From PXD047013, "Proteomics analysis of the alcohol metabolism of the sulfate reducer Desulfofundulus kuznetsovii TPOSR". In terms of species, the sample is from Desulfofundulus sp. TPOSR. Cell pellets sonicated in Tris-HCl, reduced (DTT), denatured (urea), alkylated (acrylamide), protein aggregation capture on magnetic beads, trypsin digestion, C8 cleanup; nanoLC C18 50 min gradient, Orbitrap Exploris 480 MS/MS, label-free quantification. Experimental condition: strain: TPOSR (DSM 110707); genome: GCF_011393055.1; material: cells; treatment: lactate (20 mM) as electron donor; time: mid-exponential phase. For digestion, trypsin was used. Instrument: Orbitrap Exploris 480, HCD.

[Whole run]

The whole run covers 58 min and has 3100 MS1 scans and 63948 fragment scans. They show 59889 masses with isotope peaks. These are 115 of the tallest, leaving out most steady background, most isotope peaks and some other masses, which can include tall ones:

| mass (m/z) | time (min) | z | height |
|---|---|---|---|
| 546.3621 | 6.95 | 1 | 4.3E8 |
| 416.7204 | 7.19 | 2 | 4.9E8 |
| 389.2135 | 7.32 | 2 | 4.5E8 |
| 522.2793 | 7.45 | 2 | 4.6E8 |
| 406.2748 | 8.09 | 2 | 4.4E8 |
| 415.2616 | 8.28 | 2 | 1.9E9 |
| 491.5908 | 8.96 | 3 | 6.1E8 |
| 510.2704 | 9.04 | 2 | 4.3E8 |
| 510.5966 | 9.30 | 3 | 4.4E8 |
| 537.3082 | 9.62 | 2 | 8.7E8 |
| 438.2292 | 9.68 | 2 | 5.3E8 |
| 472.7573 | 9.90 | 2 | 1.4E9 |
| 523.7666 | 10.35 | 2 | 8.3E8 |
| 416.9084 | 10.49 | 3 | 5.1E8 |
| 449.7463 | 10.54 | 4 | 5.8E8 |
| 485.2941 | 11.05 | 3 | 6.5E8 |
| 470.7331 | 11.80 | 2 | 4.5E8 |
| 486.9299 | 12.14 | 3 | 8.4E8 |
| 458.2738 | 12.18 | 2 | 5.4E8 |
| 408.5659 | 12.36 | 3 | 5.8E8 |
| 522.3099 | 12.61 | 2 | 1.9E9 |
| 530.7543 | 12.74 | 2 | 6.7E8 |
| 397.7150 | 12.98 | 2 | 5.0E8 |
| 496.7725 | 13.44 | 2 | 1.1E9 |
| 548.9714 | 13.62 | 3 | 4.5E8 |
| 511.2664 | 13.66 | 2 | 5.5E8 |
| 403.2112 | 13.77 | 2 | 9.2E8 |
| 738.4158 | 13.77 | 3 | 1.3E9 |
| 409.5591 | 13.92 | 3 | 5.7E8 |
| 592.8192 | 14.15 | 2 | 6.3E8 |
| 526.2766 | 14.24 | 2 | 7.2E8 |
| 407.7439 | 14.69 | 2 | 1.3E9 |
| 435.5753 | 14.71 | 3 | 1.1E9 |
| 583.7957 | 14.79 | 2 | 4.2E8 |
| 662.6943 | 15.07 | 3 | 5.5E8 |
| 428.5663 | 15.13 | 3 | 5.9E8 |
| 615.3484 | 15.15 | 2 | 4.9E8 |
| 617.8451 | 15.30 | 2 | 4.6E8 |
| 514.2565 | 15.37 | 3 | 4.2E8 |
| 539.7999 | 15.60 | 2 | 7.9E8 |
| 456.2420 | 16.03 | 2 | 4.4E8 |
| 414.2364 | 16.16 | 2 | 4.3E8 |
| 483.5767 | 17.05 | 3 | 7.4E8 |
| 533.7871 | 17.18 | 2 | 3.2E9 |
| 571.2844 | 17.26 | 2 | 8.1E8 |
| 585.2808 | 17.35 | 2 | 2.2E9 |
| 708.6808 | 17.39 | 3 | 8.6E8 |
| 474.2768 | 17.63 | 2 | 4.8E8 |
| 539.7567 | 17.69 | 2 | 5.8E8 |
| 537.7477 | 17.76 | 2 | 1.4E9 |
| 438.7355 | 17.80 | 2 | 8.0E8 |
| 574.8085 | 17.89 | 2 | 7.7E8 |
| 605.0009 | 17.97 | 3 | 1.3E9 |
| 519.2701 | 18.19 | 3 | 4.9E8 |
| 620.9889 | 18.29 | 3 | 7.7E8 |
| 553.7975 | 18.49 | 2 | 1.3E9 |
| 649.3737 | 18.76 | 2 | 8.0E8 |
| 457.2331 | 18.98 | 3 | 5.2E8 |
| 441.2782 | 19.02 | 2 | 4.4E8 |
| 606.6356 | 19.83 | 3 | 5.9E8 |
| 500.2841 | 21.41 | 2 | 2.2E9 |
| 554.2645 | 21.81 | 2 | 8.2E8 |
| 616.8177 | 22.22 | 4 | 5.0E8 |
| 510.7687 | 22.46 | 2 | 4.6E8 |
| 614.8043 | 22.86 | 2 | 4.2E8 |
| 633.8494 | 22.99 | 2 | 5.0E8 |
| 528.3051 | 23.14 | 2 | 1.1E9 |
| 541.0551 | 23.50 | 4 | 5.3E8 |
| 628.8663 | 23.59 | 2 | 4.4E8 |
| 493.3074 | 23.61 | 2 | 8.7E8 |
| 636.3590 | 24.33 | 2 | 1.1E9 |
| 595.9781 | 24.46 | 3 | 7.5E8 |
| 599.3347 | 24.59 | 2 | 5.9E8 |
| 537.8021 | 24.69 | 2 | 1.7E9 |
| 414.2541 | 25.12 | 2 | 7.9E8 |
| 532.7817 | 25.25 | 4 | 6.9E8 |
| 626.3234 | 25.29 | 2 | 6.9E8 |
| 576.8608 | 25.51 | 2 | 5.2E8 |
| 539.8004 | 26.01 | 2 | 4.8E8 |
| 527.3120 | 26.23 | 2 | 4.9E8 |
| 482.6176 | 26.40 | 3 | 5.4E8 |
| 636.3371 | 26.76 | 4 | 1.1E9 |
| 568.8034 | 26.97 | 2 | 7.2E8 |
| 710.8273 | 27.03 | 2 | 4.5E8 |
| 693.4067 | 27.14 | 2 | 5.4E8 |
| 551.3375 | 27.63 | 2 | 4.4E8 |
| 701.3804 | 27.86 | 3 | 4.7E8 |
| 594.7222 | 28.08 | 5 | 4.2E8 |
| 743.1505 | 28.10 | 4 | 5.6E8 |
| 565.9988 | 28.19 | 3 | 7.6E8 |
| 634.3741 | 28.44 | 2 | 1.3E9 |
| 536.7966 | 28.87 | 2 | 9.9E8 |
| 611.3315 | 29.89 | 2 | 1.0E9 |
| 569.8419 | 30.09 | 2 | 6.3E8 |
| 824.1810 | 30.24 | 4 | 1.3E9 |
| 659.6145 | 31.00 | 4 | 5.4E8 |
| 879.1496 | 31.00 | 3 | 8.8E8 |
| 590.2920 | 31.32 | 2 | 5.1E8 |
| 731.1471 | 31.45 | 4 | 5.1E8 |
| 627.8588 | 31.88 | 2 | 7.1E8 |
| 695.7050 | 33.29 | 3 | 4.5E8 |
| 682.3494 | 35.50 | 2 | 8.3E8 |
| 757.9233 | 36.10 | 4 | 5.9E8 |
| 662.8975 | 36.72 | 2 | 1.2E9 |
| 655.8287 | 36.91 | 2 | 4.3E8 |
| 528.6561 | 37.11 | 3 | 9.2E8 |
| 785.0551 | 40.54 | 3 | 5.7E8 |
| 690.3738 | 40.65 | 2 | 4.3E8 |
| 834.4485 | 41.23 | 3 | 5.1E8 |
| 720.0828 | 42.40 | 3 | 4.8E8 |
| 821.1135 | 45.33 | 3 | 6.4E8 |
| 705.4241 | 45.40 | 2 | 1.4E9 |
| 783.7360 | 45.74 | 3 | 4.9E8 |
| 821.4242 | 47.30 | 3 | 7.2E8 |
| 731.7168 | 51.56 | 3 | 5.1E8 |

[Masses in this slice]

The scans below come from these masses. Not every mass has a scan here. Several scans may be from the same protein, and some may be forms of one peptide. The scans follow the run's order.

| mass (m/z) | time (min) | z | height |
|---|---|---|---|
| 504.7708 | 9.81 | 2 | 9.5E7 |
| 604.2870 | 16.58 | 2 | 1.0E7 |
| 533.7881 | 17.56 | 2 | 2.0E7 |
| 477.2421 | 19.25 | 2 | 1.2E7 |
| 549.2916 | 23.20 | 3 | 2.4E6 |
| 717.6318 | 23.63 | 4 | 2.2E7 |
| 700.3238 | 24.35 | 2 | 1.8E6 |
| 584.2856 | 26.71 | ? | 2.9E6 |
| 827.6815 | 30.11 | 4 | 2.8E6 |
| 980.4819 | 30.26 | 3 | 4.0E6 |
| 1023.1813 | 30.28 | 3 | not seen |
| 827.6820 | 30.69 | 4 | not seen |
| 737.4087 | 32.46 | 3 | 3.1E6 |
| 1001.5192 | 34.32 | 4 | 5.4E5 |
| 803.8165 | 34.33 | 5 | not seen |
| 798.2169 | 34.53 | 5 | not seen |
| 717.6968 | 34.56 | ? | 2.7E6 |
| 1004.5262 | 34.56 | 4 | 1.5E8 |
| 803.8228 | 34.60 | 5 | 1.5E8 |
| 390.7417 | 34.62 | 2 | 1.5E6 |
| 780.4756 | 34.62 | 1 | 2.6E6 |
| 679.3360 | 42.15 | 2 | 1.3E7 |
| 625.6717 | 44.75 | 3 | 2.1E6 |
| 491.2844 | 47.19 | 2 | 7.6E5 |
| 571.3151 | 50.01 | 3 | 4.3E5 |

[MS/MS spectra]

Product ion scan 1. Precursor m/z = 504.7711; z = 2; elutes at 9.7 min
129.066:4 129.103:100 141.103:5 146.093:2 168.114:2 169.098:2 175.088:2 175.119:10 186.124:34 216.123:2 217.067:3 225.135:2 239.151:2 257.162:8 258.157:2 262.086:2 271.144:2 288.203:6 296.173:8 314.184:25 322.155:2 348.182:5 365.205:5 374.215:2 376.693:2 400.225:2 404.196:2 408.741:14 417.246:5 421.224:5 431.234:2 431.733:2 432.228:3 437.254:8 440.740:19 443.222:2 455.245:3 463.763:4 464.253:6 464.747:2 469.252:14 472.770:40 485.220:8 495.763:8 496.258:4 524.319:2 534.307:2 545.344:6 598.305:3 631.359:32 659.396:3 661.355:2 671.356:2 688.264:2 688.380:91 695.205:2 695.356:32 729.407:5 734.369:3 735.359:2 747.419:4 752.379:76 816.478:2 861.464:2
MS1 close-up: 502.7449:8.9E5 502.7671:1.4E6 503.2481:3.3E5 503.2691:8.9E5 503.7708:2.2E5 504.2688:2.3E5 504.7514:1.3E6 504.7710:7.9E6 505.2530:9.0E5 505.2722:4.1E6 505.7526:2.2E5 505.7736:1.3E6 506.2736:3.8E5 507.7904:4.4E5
Candidate: AGKGPIYM[+15.9949]R - firm
Peaks accounted for: 129.066 = b2+, 175.119 = y1+, 239.151 = b3-H2O+, 257.162 = b3+, 258.157 = y2-CH4SO+, 296.173 = b4-H2O+, 314.184 = b4+, 322.155 = y2+, 348.182 = y5++, 376.693 = y6++, 408.741 = y7-CH4SO++, 421.224 = y3-CH4SO+, 431.234 = GPIY internal, 432.228 = y7-NH3++, 437.254 = y8-CH4SO++, 440.740 = y7++, 469.252 = y8++, 472.770 = precursor-CH4SO++, 485.220 = y3+, 495.763 = precursor-H2O++, 496.258 = precursor-NH3++, 524.319 = b6+, 534.307 = y4-CH4SO+, 598.305 = y4+, 631.359 = y5-CH4SO+, 688.380 = y6-CH4SO+, 695.356 = y5+, 735.359 = y6-NH3+, 752.379 = y6+, 816.478 = y7-CH4SO+

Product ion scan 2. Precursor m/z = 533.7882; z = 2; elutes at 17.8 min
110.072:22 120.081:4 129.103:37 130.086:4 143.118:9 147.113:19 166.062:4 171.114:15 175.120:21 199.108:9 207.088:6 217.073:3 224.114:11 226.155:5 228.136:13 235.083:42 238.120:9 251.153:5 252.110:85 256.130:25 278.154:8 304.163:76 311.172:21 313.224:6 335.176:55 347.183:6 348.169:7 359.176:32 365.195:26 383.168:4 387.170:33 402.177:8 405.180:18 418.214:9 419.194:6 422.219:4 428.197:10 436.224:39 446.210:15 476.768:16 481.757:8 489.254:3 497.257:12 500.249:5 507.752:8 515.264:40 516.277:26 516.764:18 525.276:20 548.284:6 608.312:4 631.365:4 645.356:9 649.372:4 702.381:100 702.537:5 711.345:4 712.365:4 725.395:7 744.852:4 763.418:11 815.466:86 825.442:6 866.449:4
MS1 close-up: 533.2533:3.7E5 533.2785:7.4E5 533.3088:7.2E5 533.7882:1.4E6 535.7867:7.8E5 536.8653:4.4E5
Candidate: NHLGLIDER - firm
Peaks accounted for: 110.072 = imm. H, 143.118 = LG-CO internal, 171.114 = LG internal, 175.120 = y1+, 224.114 = a2+, 235.083 = b2-NH3+, 251.153 = HL internal, 252.110 = b2+, 304.163 = y2+, 347.183 = b3-H2O+, 348.169 = b3-NH3+, 365.195 = b3+, 419.194 = y3+, 422.219 = b4+, 476.768 = y8++, 525.276 = precursor-NH3++, 631.365 = b6-NH3+, 645.356 = y5+, 702.381 = y6+, 763.418 = b7+, 815.466 = y7+

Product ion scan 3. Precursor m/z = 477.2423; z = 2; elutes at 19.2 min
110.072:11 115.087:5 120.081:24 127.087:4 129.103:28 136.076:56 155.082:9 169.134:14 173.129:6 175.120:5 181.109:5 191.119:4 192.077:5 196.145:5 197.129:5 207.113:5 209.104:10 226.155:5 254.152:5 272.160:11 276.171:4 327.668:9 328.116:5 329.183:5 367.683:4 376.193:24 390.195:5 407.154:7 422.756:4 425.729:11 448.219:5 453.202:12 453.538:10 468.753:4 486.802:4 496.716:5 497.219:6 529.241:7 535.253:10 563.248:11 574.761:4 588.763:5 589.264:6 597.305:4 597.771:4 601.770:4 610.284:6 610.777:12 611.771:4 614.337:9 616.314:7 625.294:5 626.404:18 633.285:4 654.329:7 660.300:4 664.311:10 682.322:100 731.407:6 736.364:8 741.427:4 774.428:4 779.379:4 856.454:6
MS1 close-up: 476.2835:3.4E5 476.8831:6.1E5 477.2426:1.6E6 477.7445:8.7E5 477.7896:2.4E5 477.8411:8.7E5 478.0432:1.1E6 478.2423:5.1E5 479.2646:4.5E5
Candidate: FKDAYGPVG - good
Peaks accounted for: 120.081 = imm. F, 136.076 = imm. Y, 254.152 = y3-H2O+, 272.160 = y3+, 276.171 = b2+, 329.183 = y4+, 390.195 = b7++, 407.154 = DAYG internal, 597.305 = a5+, 625.294 = b5+, 654.329 = a6+, 660.300 = y7-H2O+, 664.311 = b6-H2O+, 682.322 = b6+, 779.379 = b7+

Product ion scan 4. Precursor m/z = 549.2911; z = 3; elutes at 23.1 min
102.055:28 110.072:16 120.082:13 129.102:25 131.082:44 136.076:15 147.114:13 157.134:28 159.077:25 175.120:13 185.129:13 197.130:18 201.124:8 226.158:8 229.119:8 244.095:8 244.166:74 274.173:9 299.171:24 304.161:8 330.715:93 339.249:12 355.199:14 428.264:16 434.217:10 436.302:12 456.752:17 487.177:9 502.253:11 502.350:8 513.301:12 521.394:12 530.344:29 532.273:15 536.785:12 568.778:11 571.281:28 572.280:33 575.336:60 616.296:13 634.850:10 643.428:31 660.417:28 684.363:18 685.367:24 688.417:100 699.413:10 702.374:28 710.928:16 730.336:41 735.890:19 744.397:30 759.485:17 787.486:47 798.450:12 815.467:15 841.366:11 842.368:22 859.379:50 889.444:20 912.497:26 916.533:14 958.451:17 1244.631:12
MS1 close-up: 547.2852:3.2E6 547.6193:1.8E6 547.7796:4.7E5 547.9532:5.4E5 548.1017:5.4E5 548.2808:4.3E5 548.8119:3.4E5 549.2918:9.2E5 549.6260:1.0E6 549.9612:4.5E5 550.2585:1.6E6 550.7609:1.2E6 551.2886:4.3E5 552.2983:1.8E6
Candidate: SAIRFIVENNEEPK - firm
Peaks accounted for: 102.055 = imm. E, 120.082 = imm. F, 129.102 = y1-H2O+, 131.082 = a2+, 147.114 = y1+, 157.134 = AI-CO internal, 159.077 = b2+, 185.129 = AI internal, 201.124 = VE-CO internal, 226.158 = y2-H2O+, 229.119 = VE internal, 244.095 = EN internal, 244.166 = y2+, 355.199 = y3-H2O+, 428.264 = b4+, 487.177 = ENNE internal, 502.253 = y4+, 530.344 = IRFI internal, 575.336 = b5+, 616.296 = y5+, 660.417 = a6+, 688.417 = b6+, 730.336 = y6+, 735.890 = y12-NH3++, 744.397 = y12++, 759.485 = a7+, 787.486 = b7+, 841.366 = y7-H2O+, 859.379 = y7+, 916.533 = b8+, 958.451 = y8+

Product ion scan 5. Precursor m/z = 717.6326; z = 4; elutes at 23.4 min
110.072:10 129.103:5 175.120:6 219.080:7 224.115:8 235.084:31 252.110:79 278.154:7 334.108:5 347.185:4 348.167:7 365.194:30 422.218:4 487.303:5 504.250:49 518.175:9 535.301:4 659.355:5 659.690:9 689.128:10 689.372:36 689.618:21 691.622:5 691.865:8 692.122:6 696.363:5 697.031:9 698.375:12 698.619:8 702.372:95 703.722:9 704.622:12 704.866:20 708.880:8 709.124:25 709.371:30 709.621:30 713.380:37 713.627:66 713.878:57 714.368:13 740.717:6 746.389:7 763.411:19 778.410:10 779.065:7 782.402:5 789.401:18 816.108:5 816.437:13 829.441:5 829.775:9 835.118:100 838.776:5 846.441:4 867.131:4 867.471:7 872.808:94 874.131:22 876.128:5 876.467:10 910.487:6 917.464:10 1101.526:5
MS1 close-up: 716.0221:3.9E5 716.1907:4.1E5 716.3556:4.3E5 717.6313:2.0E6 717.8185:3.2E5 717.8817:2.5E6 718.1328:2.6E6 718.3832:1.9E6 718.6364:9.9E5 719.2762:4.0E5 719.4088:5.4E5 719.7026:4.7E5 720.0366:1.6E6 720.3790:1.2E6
Compared with scan 2, the neutral mass is about 1800.94 Da heavier. Shared peaks include that scan's b2+, b3+, b4+, b7+ and y1+.
Candidate: NHLGLIDERAGKGPIYMRTEEAIQR - firm
Peaks accounted for: 110.072 = imm. H, 175.120 = y1+, 224.115 = a2+, 235.084 = b2-NH3+, 252.110 = b2+, 347.185 = b3-H2O+, 348.167 = b3-NH3+, 365.194 = b3+, 422.218 = b4+, 487.303 = y4+, 535.301 = b5+, 659.355 = y17+++, 659.690 = y17+++ isotope, 696.363 = y11-H2O++, 702.372 = y18+++, 713.380 = precursor-NH3++++, 713.627 = precursor-NH3++++ isotope, 713.878 = precursor-NH3++++ 2nd isotope, 740.717 = y19+++, 746.389 = b7-NH3+, 763.411 = b7+, 778.410 = y20+++, 782.402 = y13++, 816.108 = y21+++, 816.437 = y21+++ isotope, 835.118 = y22+++, 846.441 = y7+, 872.808 = y23+++, 910.487 = y16++

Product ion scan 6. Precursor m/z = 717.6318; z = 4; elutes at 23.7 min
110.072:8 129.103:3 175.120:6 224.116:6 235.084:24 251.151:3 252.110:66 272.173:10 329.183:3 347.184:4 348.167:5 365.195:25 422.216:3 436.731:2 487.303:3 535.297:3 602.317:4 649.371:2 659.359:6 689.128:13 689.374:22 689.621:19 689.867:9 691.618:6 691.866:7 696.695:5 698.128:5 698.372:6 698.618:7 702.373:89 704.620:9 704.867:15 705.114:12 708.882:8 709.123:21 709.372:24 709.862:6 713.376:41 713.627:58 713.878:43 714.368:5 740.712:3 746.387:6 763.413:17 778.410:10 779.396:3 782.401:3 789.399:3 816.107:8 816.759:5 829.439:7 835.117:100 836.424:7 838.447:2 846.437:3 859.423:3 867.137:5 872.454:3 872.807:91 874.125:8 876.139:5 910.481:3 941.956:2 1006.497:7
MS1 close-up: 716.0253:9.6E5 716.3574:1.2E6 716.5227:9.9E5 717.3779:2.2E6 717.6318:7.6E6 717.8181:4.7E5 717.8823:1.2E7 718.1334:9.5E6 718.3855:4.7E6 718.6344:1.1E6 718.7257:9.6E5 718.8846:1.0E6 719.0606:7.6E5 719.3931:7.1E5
Same precursor as scan 5 and at about the same time. The peaks in common include that scan's y16++, y17+++, y18+++, y19+++, y20+++, y21+++, y22+++ and y23+++.
Candidate: NHLGLIDERAGKGPIYMRTEEAIQR - firm
Peaks accounted for: 110.072 = imm. H, 175.120 = y1+, 224.116 = a2+, 235.084 = b2-NH3+, 251.151 = HL internal, 252.110 = b2+, 347.184 = b3-H2O+, 348.167 = b3-NH3+, 365.195 = b3+, 422.216 = b4+, 487.303 = y4+, 535.297 = b5+, 659.359 = y17+++, 702.373 = y18+++, 713.376 = precursor-NH3++++, 713.627 = precursor-NH3++++ isotope, 713.878 = precursor-NH3++++ 2nd isotope, 740.712 = y19+++, 746.387 = b7-NH3+, 763.413 = b7+, 778.410 = y20+++, 782.401 = y13++, 816.107 = y21+++, 835.117 = y22+++, 846.437 = y7+, 872.807 = y23+++, 910.481 = y16++

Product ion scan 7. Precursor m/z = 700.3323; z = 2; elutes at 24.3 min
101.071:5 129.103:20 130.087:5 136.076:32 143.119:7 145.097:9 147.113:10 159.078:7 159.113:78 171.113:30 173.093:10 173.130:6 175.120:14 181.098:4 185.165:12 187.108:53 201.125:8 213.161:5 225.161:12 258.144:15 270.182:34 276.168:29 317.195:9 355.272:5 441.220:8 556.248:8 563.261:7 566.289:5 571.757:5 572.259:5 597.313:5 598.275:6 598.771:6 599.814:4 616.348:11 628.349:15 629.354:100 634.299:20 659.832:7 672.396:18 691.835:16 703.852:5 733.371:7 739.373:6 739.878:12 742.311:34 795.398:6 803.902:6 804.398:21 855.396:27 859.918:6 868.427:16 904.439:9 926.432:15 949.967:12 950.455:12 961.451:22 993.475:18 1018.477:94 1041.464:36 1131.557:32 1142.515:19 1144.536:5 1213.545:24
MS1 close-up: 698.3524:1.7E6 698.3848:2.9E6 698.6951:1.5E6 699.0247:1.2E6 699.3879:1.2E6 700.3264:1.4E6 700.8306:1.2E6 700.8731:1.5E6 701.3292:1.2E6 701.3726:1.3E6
Candidate: SVATN[+0.9840]ALGEDYMK - good
Peaks accounted for: 129.103 = y1-H2O+, 130.087 = y1-NH3+, 136.076 = imm. Y, 147.113 = y1+, 159.113 = a2+, 187.108 = b2+, 258.144 = b3+, 441.220 = y3+, 556.248 = y4+, 571.757 = y10++, 572.259 = y10++ isotope, 598.275 = y11-H2O++, 598.771 = y11-H2O++ isotope, 742.311 = y6+, 855.396 = y7+, 926.432 = y8+, 1041.464 = y9+, 1142.515 = y10+, 1213.545 = y11+

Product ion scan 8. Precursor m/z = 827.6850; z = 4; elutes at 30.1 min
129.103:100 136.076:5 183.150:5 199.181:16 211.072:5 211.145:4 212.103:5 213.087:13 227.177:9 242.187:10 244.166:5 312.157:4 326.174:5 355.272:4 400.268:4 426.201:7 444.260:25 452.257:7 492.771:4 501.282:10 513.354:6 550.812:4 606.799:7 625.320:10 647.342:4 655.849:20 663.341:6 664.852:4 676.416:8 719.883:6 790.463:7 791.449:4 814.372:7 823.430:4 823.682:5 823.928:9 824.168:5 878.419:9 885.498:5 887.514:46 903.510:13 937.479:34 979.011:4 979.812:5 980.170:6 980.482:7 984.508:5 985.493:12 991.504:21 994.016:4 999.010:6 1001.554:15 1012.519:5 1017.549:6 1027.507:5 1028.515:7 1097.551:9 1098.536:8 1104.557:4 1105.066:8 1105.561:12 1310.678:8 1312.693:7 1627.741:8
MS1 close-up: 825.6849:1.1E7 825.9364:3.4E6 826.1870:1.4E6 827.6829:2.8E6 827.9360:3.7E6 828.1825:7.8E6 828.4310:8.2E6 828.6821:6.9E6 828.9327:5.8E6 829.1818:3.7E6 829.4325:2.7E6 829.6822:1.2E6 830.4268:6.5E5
Candidate: no reliable match

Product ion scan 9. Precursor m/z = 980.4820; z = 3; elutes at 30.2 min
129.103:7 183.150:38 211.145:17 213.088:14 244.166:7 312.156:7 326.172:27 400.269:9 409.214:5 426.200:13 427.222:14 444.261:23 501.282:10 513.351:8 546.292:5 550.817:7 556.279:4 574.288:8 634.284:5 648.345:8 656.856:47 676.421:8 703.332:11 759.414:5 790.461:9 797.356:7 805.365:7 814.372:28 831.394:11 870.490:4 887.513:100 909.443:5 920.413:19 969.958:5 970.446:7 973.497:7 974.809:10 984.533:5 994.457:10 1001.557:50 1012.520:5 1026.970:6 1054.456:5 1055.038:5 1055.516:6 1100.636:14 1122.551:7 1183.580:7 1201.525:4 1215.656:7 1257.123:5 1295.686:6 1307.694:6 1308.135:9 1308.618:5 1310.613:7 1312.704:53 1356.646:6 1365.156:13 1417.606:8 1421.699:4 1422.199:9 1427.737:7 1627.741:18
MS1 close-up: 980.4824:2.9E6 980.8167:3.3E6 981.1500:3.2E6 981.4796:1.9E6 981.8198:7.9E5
Candidate: PLDTFEQYKGMTTDPDVNPNYIRPK - firm
Peaks accounted for: 129.103 = y1-H2O+, 183.150 = a2+, 211.145 = b2+, 213.088 = DP internal, 244.166 = y2+, 312.156 = PDV internal, 326.172 = b3+, 400.269 = y3+, 409.214 = b4-H2O+, 426.200 = PDVN internal, 427.222 = b4+, 444.261 = y7++, 501.282 = y8++, 513.351 = y4+, 546.292 = a5+, 550.817 = y9++, 556.279 = b5-H2O+, 574.288 = b5+, 648.345 = y11-NH3++, 656.856 = y11++, 676.421 = y5+, 703.332 = b6+, 790.461 = y6+, 805.365 = b14-H2O++, 814.372 = b14++, 831.394 = b7+, 870.490 = y7-NH3+, 887.513 = y7+, 909.443 = y16++, 920.413 = b16++, 969.958 = b17++, 973.497 = y17++, 974.809 = precursor-NH3+++, 984.533 = y8-NH3+, 994.457 = b8+, 1001.557 = y8+, 1026.970 = b18++, 1055.038 = y18++, 1100.636 = y9+, 1122.551 = b9+, 1183.580 = y20++, 1215.656 = y10+, 1257.123 = y21++, 1295.686 = y11-NH3+, 1310.613 = b11+, 1312.704 = y11+, 1356.646 = y23-NH3++, 1365.156 = y23++, 1421.699 = y24++, 1422.199 = y24++ isotope, 1427.737 = y12+, 1627.741 = b14+

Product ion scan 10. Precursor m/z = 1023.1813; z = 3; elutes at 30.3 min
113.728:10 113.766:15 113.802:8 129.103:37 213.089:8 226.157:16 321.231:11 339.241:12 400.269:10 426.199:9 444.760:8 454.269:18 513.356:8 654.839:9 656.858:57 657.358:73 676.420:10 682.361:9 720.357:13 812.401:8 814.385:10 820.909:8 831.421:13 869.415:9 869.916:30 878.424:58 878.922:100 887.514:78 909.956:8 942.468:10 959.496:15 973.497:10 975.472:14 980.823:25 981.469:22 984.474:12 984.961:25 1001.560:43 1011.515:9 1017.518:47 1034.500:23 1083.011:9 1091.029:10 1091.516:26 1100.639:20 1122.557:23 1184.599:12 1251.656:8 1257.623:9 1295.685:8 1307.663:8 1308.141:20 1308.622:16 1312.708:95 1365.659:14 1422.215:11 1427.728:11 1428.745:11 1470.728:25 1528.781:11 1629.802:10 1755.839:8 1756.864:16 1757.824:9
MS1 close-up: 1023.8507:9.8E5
Against scan 9, the neutral mass is about 128.10 Da heavier. Recurring here: that scan's y5+, y7+, y8+, y9+, y11+, y11++, y12+ and y17++. Shifted by that mass: scan 9's b2+ to 339.241 (b3+ here), b3+ to 454.269 (b4+ here), b6+ to 831.421 (b7+ here), b7+ to 959.496 (b8+ here), b8+ to 1122.557 (b9+ here).
Candidate: KPLDTFEQYKGMTTDPDVNPNYIRPK - firm
Peaks accounted for: 129.103 = y1-H2O+, 213.089 = DP internal, 226.157 = b2+, 321.231 = b3-H2O+, 339.241 = b3+, 400.269 = y3+, 426.199 = PDVN internal, 454.269 = b4+, 513.356 = y4+, 656.858 = y11++, 657.358 = y11++ isotope, 676.420 = y5+, 812.401 = b14-NH3++, 820.909 = b14++, 831.421 = b7+, 869.415 = b15-H2O++, 869.916 = b15-NH3++, 878.424 = b15++, 878.922 = b15++ isotope, 887.514 = y7+, 942.468 = b8-NH3+, 959.496 = b8+, 973.497 = y17++, 984.474 = b17++, 1001.560 = y8+, 1017.518 = precursor-NH3+++, 1091.029 = b19++, 1100.639 = y9+, 1122.557 = b9+, 1295.685 = y11-NH3+, 1307.663 = b11+, 1312.708 = y11+, 1427.728 = y12+, 1528.781 = y13+, 1755.839 = b15+

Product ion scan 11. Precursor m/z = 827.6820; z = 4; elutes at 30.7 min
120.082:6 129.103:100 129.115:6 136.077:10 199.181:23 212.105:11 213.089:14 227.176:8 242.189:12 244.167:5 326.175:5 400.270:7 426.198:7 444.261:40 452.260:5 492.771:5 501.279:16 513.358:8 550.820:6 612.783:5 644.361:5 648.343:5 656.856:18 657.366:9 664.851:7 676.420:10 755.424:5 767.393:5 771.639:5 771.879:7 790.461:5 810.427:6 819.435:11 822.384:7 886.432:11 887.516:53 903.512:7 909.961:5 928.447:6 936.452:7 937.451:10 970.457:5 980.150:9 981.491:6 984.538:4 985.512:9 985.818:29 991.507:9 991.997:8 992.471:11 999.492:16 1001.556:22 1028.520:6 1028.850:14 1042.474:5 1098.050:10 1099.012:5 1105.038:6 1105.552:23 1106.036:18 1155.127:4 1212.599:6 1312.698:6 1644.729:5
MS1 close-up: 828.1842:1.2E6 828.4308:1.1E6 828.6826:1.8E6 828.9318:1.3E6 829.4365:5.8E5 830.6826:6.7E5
Candidate: no peptide assigned

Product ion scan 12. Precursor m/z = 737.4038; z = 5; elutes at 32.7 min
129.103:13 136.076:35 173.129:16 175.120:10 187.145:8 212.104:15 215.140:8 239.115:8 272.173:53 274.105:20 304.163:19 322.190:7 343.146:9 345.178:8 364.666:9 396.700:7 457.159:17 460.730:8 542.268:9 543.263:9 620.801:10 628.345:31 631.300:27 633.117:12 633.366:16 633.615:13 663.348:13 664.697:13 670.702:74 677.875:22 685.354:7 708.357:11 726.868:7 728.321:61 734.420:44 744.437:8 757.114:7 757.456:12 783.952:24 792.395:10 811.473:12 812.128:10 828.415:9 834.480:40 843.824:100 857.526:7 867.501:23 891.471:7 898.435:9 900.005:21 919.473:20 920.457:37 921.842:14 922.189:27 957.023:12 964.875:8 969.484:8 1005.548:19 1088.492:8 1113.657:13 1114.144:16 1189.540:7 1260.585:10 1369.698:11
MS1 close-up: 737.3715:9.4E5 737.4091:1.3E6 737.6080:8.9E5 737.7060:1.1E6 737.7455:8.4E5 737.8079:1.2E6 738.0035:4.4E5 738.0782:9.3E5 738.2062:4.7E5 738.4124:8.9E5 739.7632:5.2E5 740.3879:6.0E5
Candidate: THPDVLEQYAPYGLTK[+42.0106]PIPANLRNHLGLIDER - tentative
Peaks accounted for: 136.076 = imm. Y, 175.120 = y1+, 239.115 = b2+, 304.163 = y2+, 396.700 = b7++, 460.730 = b8++, 542.268 = b9++, 663.348 = b6+, 685.354 = y6-NH3+, 792.395 = b7+, 919.473 = b16-H2O++, 920.457 = b8+, 921.842 = y24+++
Another precursor seems to contribute: SADVGADLVGKVEAGIPEDDPR, charge 3, m/z 737.37; its peaks: 272.173 = y2+, 274.105 = b3+, 728.321 = y6+, 828.415 = b9+, 898.435 = y8+, 1369.698 = b15+

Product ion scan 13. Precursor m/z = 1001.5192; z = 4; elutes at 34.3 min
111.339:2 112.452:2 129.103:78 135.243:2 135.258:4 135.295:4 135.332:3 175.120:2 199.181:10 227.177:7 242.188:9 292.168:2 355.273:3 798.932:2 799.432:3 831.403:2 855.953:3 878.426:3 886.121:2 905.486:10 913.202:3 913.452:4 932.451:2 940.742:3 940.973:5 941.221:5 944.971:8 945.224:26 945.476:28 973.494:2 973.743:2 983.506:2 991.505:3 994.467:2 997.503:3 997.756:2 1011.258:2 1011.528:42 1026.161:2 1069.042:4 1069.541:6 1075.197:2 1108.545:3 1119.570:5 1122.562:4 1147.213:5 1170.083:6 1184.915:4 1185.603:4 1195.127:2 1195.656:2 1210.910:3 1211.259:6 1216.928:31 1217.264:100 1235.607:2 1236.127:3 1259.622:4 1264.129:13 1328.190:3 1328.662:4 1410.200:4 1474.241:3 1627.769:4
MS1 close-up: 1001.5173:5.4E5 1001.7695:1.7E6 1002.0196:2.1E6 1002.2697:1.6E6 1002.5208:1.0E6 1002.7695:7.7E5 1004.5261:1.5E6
Candidate: unassigned

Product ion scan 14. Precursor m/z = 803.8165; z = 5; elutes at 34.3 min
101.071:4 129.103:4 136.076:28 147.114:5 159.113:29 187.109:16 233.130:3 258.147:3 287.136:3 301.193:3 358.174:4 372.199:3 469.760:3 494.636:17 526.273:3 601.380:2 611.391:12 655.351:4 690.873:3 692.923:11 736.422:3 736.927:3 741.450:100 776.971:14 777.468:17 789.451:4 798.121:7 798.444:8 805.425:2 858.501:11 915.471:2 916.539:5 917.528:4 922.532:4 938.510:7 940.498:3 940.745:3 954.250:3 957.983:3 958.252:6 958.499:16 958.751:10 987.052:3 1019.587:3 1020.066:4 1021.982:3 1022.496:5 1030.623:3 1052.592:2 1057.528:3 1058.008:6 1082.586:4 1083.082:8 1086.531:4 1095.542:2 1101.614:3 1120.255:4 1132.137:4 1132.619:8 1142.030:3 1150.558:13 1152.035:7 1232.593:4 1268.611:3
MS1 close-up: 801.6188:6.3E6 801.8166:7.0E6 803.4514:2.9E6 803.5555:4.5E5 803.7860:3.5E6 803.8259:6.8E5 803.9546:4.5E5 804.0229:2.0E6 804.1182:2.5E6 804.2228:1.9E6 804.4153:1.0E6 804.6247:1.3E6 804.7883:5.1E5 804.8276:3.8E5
Candidate: no confident match

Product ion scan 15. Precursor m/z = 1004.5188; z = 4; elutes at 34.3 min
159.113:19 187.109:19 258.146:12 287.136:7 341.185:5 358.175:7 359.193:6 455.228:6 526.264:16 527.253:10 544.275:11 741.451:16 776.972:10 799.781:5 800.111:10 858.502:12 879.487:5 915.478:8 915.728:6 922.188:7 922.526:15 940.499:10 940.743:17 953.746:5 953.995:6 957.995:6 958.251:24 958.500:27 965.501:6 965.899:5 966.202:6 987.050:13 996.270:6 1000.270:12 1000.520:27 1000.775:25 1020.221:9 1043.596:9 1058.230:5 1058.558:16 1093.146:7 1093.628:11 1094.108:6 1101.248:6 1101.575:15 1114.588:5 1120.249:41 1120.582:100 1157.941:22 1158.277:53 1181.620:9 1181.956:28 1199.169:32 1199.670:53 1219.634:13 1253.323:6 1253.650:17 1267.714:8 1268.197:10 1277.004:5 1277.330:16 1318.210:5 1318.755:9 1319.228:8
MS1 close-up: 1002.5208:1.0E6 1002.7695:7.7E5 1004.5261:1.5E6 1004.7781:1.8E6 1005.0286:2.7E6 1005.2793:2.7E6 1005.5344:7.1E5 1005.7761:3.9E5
Candidate: SVATNALGEDYMKTHPDVLEQYAPYGLTK[+42.0106]PIPANLR - good
Peaks accounted for: 159.113 = a2+, 187.109 = b2+, 258.146 = b3+, 341.185 = b4-H2O+, 358.175 = ATNA internal, 359.193 = b4+, 455.228 = b5-H2O+, 526.264 = b6-H2O+, 527.253 = b6-NH3+, 544.275 = b6+, 741.451 = y13++, 799.781 = y21+++, 800.111 = y21+++ isotope, 858.502 = y15++, 922.526 = y16++, 957.995 = y34++++, 958.251 = y34++++ isotope, 958.500 = y34++++ 2nd isotope, 965.501 = y25+++, 987.050 = y17++, 1000.270 = precursor-NH3++++, 1000.520 = precursor-NH3++++ isotope, 1000.775 = precursor-NH3++++ 2nd isotope, 1043.596 = y18++, 1058.230 = y27+++, 1058.558 = y27+++ isotope, 1101.248 = y28+++, 1101.575 = y28+++ isotope, 1120.249 = y29+++, 1120.582 = y29+++ isotope, 1157.941 = y30+++, 1158.277 = y30+++ isotope, 1181.620 = y31+++, 1181.956 = y31+++ isotope, 1199.169 = y21++, 1199.670 = y21++ isotope, 1219.634 = y32+++, 1253.323 = y33+++, 1253.650 = y33+++ isotope, 1267.714 = y22++, 1277.004 = y34+++, 1277.330 = y34+++ isotope, 1318.210 = y23++

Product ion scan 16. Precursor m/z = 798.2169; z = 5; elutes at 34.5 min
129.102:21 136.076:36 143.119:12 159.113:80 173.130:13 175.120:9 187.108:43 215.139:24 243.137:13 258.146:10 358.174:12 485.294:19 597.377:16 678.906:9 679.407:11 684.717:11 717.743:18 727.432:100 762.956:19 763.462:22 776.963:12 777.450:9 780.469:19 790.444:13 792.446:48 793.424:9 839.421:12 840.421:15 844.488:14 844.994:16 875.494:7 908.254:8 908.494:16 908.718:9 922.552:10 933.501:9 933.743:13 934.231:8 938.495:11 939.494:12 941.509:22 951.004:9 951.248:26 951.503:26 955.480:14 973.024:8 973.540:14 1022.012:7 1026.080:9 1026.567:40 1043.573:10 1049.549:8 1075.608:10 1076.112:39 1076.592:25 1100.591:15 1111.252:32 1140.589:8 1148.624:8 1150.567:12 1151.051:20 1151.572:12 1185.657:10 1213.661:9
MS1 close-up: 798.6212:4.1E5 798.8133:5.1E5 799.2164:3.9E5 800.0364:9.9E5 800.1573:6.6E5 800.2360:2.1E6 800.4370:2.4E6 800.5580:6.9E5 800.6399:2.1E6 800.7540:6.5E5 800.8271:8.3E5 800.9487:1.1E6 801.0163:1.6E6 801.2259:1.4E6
Candidate: SVATNALGEDYMKTHPDVLEQYAPYGLTK[+14.0157]PIPANLR - speculative
Peaks accounted for: 136.076 = imm. Y, 159.113 = a2+, 175.120 = y1+, 187.108 = b2+, 258.146 = b3+, 358.174 = ATNA internal, 485.294 = y13+++, 597.377 = y11++, 678.906 = y12++, 679.407 = y12++ isotope, 727.432 = y13++, 762.956 = y14++, 763.462 = y7-NH3+, 780.469 = y7+, 790.444 = y21+++, 844.488 = y15++, 844.994 = y15++ isotope, 908.494 = y16++, 973.024 = y17++, 1022.012 = b19++, 1148.624 = y30+++, 1150.567 = b21++

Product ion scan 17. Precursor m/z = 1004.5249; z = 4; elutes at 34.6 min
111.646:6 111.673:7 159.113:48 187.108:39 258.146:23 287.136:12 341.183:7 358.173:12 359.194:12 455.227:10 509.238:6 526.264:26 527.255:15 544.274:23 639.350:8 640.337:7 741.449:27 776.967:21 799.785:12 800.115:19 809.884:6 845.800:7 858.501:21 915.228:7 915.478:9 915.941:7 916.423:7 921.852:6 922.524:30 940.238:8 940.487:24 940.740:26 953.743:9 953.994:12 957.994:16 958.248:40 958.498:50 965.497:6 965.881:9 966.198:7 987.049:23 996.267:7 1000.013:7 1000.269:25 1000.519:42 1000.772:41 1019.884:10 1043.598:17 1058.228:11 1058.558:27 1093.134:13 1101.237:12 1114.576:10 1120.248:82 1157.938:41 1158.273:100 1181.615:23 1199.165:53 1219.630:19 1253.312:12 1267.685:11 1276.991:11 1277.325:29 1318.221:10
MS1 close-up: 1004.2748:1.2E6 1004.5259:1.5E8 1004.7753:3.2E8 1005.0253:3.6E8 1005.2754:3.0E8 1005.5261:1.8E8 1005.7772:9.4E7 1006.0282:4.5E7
The same precursor as scan 15 and at about the same time. Shared peaks include scan 15's y28+++, y29+++, y30+++, y31+++, y32+++, y33+++, y34+++ and y34++++.
Candidate: SVATNALGEDYMKTHPDVLEQYAPYGLTK[+42.0106]PIPANLR - good
Peaks accounted for: 159.113 = a2+, 187.108 = b2+, 258.146 = b3+, 287.136 = ATN internal, 341.183 = b4-H2O+, 358.173 = ATNA internal, 359.194 = b4+, 455.227 = b5-H2O+, 526.264 = b6-H2O+, 527.255 = b6-NH3+, 544.274 = b6+, 639.350 = b7-H2O+, 640.337 = b7-NH3+, 741.449 = y13++, 776.967 = y14++, 799.785 = y21+++, 800.115 = y21+++ isotope, 809.884 = b15++, 858.501 = y15++, 915.941 = b17++, 921.852 = y24+++, 922.524 = y16++, 940.238 = y33++++, 940.487 = y33++++ isotope, 940.740 = y33++++ 2nd isotope, 957.994 = y34++++, 958.248 = y34++++ isotope, 958.498 = y34++++ 2nd isotope, 965.497 = y25+++, 987.049 = y17++, 1000.013 = precursor-H2O++++, 1000.269 = precursor-NH3++++, 1000.519 = precursor-NH3++++ isotope, 1000.772 = precursor-NH3++++ 2nd isotope, 1019.884 = y26+++, 1043.598 = y18++, 1058.228 = y27+++, 1058.558 = y27+++ isotope, 1093.134 = y19++, 1101.237 = y28+++, 1120.248 = y29+++, 1157.938 = y30+++, 1158.273 = y30+++ isotope, 1181.615 = y31+++, 1199.165 = y21++, 1219.630 = y32+++, 1253.312 = y33+++, 1267.685 = y22++, 1276.991 = y34+++, 1277.325 = y34+++ isotope, 1318.221 = y23++

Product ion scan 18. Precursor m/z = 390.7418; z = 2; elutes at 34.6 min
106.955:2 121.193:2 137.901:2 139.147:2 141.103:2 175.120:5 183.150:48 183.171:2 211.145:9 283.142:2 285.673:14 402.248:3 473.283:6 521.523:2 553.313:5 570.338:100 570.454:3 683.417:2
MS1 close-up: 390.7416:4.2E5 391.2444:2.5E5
Candidate: PIPANLR - firm
Peaks accounted for: 175.120 = y1+, 183.150 = a2+, 211.145 = b2+, 283.142 = PAN internal, 285.673 = y5++, 402.248 = y3+, 473.283 = y4+, 553.313 = y5-NH3+, 570.338 = y5+, 683.417 = y6+

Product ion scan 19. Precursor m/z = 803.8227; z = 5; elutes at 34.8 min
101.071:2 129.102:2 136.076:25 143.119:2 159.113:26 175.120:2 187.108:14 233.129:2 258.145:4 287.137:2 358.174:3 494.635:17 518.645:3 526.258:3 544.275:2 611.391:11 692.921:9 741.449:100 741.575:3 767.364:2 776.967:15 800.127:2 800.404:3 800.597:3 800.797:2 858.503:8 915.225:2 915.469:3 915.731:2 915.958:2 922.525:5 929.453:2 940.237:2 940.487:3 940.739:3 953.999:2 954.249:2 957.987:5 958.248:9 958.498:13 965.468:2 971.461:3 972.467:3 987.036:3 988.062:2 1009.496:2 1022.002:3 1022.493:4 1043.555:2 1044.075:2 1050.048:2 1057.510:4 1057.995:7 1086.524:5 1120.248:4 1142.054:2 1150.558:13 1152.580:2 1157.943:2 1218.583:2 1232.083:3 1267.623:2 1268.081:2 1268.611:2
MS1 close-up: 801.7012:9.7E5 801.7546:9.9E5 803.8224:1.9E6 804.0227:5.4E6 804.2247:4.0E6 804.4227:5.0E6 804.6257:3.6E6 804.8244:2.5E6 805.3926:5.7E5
Same neutral mass as scan 17, at another charge and at about the same time. Shared peaks include that scan's b2+, b3+, b6+, y16++, y17++, y29+++ and y30+++.
Candidate: SVATNALGEDYMKTHPDVLEQYAPYGLTK[+42.0106]PIPANLR - fair
Peaks accounted for: 101.071 = imm. Q, 136.076 = imm. Y, 143.119 = imm. K(ac), 159.113 = a2+, 175.120 = y1+, 187.108 = b2+, 258.145 = b3+, 287.137 = ATN internal, 358.174 = ATNA internal, 526.258 = b6-H2O+, 544.275 = b6+, 767.364 = b21+++, 800.404 = precursor-NH3^5, 800.597 = precursor-NH3^5 isotope, 800.797 = precursor-NH3^5 2nd isotope, 922.525 = y16++, 965.468 = b18++, 987.036 = y17++, 1022.002 = b19++, 1022.493 = b28+++, 1043.555 = y18++, 1086.524 = b20++, 1120.248 = y29+++, 1142.054 = b21-NH3++, 1150.558 = b21++, 1157.943 = y30+++, 1232.083 = b22++, 1267.623 = b23++

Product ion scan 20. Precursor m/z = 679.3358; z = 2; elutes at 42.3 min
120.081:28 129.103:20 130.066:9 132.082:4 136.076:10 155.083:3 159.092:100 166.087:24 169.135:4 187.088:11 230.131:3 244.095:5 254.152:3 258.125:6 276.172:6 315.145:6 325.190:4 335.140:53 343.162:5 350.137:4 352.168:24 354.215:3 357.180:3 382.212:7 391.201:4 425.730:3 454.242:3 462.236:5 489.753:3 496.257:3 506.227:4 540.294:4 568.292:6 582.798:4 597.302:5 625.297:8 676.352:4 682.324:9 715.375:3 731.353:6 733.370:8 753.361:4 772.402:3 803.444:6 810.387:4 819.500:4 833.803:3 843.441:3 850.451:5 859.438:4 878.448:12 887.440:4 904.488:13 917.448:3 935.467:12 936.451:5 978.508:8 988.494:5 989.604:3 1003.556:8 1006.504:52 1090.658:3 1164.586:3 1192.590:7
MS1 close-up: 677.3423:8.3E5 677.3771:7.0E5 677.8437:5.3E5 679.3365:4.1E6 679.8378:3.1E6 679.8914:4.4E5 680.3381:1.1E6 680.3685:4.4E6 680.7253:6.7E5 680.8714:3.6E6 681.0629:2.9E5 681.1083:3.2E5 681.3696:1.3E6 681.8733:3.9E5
Compared with scan 3, the neutral mass is about 404.19 Da heavier. Recurring here: that scan's b2+, b5+ and b6+. Shifted by that mass: that scan's y3+ to 676.352 (y6+ here), y4+ to 733.370 (y7+ here).
Candidate: FKDAYGPVGAWF - firm
Peaks accounted for: 120.081 = imm. F, 136.076 = imm. Y, 155.083 = GP internal, 159.092 = imm. W, 166.087 = y1+, 230.131 = AW-CO internal, 254.152 = GPV internal, 258.125 = AW internal, 276.172 = b2+, 315.145 = GAW internal, 325.190 = PVGA internal, 350.137 = DAY internal, 352.168 = y2+, 391.201 = b3+, 462.236 = b4+, 597.302 = a5+, 625.297 = b5+, 676.352 = y6+, 682.324 = b6+, 733.370 = y7+, 850.451 = a8+, 878.448 = b8+, 917.448 = b9-H2O+, 935.467 = b9+, 978.508 = a10+, 988.494 = b10-H2O+, 1006.504 = b10+, 1164.586 = a11+, 1192.590 = b11+

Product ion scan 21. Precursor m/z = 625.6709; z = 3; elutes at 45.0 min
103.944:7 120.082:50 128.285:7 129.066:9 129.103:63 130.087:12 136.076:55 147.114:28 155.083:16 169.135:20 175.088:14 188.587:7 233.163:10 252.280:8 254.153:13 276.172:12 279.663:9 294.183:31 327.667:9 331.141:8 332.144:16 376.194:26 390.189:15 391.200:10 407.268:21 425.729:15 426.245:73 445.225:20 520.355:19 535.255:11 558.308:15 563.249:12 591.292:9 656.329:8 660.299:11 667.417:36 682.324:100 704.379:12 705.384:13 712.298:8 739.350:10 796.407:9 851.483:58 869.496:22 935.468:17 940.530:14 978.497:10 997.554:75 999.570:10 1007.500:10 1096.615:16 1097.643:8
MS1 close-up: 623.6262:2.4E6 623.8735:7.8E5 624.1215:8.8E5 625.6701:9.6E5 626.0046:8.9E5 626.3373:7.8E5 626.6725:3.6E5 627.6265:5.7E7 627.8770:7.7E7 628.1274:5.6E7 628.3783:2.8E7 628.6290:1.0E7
Relative to scan 20, the neutral mass is about 517.33 Da heavier. Shared peaks include that scan's b2+, b3+, b6+ and b9+. Moved by the same mass: scan 20's y2+ to 869.496 (y6+ here).
Candidate: FKDAYGPVGAW[+15.9949]FLLFK - good
Peaks accounted for: 120.082 = imm. F, 129.066 = GA internal, 129.103 = y1-H2O+, 130.087 = y1-NH3+, 136.076 = imm. Y, 147.114 = y1+, 155.083 = GP internal, 254.153 = GPV internal, 276.172 = b2+, 294.183 = y2+, 331.141 = GAW[+15.9949] internal, 390.189 = b7++, 391.200 = b3+, 407.268 = y3+, 520.355 = y4+, 667.417 = y5+, 682.324 = b6+, 869.496 = y6+, 935.468 = b9+, 940.530 = y7+, 997.554 = y8+, 1096.615 = y9+

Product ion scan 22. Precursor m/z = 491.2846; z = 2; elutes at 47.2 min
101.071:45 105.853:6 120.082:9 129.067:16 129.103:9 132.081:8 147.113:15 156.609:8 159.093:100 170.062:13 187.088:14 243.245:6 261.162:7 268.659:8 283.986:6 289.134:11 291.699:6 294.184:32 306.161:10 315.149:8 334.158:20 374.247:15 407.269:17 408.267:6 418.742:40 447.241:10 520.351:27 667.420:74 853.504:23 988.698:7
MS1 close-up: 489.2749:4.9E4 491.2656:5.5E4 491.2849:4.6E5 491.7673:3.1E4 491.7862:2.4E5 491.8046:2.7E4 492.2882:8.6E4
Against scan 21, the neutral mass is about 893.44 Da lighter. Shared peaks include scan 21's y1+, y2+, y3+, y4+ and y5+.
Candidate: GAWFLLFK - firm
Peaks accounted for: 101.071 = a2+, 120.082 = imm. F, 129.067 = b2+, 129.103 = y1-H2O+, 147.113 = y1+, 159.093 = imm. W, 261.162 = FL internal, 294.184 = y2+, 306.161 = WF-CO internal, 315.149 = b3+, 334.158 = WF internal, 374.247 = FLL internal, 407.269 = y3+, 418.742 = y6-NH3++, 447.241 = WFL internal, 520.351 = y4+, 667.420 = y5+, 853.504 = y6+

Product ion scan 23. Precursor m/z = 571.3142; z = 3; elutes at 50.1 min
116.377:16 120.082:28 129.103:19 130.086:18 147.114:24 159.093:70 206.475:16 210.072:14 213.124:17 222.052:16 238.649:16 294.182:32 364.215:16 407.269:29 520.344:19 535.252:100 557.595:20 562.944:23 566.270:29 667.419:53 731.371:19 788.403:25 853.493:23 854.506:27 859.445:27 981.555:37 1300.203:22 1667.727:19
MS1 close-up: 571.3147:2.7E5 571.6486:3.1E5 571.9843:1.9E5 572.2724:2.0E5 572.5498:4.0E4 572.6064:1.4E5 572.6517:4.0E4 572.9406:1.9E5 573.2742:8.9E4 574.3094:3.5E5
Compared with scan 22, this peptide measures about 730.37 Da heavier. The peaks in common include scan 22's y1+, y2+, y3+, y4+, y5+ and y6+. Shifted by that mass: scan 22's b2+ to 859.445 (b9+ here).
Candidate: KDAYGPVGAWFLLFK - firm
Peaks accounted for: 120.082 = imm. F, 129.103 = y1-H2O+, 130.086 = y1-NH3+, 147.114 = y1+, 159.093 = imm. W, 294.182 = y2+, 407.269 = y3+, 520.344 = y4+, 535.252 = b5+, 667.419 = y5+, 731.371 = b7+, 788.403 = b8+, 853.493 = y6+, 859.445 = b9+, 981.555 = y8+

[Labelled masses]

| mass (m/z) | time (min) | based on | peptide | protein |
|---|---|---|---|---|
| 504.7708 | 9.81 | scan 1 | AGKGPIYM[+15.9949]R | Adenylylsulfate reductase subunit A (A0A1M6L506) |
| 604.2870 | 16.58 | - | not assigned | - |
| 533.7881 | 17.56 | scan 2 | NHLGLIDER | Adenylylsulfate reductase subunit A (A0A1M6L506) |
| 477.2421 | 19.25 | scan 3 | FKDAYGPVG | Adenylylsulfate reductase subunit A (A0A1M6L506) |
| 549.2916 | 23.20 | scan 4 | SAIRFIVENNEEPK | Adenylylsulfate reductase subunit A (A0A1M6L506) |
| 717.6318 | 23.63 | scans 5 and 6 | NHLGLIDERAGKGPIYMRTEEAIQR | Adenylylsulfate reductase subunit A (A0A1M6L506) |
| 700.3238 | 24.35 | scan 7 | SVATN[+0.9840]ALGEDYMK | Adenylylsulfate reductase subunit A (A0A1M6L506) |
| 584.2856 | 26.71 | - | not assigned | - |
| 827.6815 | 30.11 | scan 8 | not assigned | - |
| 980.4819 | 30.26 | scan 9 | PLDTFEQYKGMTTDPDVNPNYIRPK | Adenylylsulfate reductase subunit A (A0A1M6L506) |
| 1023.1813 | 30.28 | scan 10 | KPLDTFEQYKGMTTDPDVNPNYIRPK | Adenylylsulfate reductase subunit A (A0A1M6L506) |
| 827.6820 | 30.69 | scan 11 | not assigned | - |
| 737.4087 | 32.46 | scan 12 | THPDVLEQYAPYGLTK[+42.0106]PIPANLRNHLGLIDER (uncertain) | Adenylylsulfate reductase subunit A (A0A1M6L506), if the peptide is right |
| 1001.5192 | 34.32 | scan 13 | not assigned | - |
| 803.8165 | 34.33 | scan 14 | not assigned | - |
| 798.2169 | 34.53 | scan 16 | SVATNALGEDYMKTHPDVLEQYAPYGLTK[+14.0157]PIPANLR (only a guess) | Adenylylsulfate reductase subunit A (A0A1M6L506), if the peptide is right |
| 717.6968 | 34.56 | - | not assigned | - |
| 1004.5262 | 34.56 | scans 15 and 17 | SVATNALGEDYMKTHPDVLEQYAPYGLTK[+42.0106]PIPANLR | Adenylylsulfate reductase subunit A (A0A1M6L506) |
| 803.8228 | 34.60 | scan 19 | SVATNALGEDYMKTHPDVLEQYAPYGLTK[+42.0106]PIPANLR (uncertain) | Adenylylsulfate reductase subunit A (A0A1M6L506), if the peptide is right |
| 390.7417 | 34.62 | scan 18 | PIPANLR | Adenylylsulfate reductase subunit A (A0A1M6L506) |
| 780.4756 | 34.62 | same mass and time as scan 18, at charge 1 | PIPANLR | Adenylylsulfate reductase subunit A (A0A1M6L506) |
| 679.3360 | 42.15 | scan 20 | FKDAYGPVGAWF | Adenylylsulfate reductase subunit A (A0A1M6L506) |
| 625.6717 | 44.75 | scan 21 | FKDAYGPVGAW[+15.9949]FLLFK | Adenylylsulfate reductase subunit A (A0A1M6L506) |
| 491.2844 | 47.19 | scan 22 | GAWFLLFK | Adenylylsulfate reductase subunit A (A0A1M6L506) |
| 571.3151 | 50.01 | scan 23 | KDAYGPVGAWFLLFK | Adenylylsulfate reductase subunit A (A0A1M6L506) |

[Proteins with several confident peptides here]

- Scans 1, 2, 3, 4, 5, 6, 7, 9, 10, 15, 17, 18, 20, 21, 22 and 23: 14 peptides of Adenylylsulfate reductase subunit A (SAMN02745219_03058, A0A1M6L506, Desulfofundulus thermosubterraneus). These scans cover residues 251-327, 449-462 and 477-502 of its 627 residues. Scans 12, 16 and 19 may belong here too.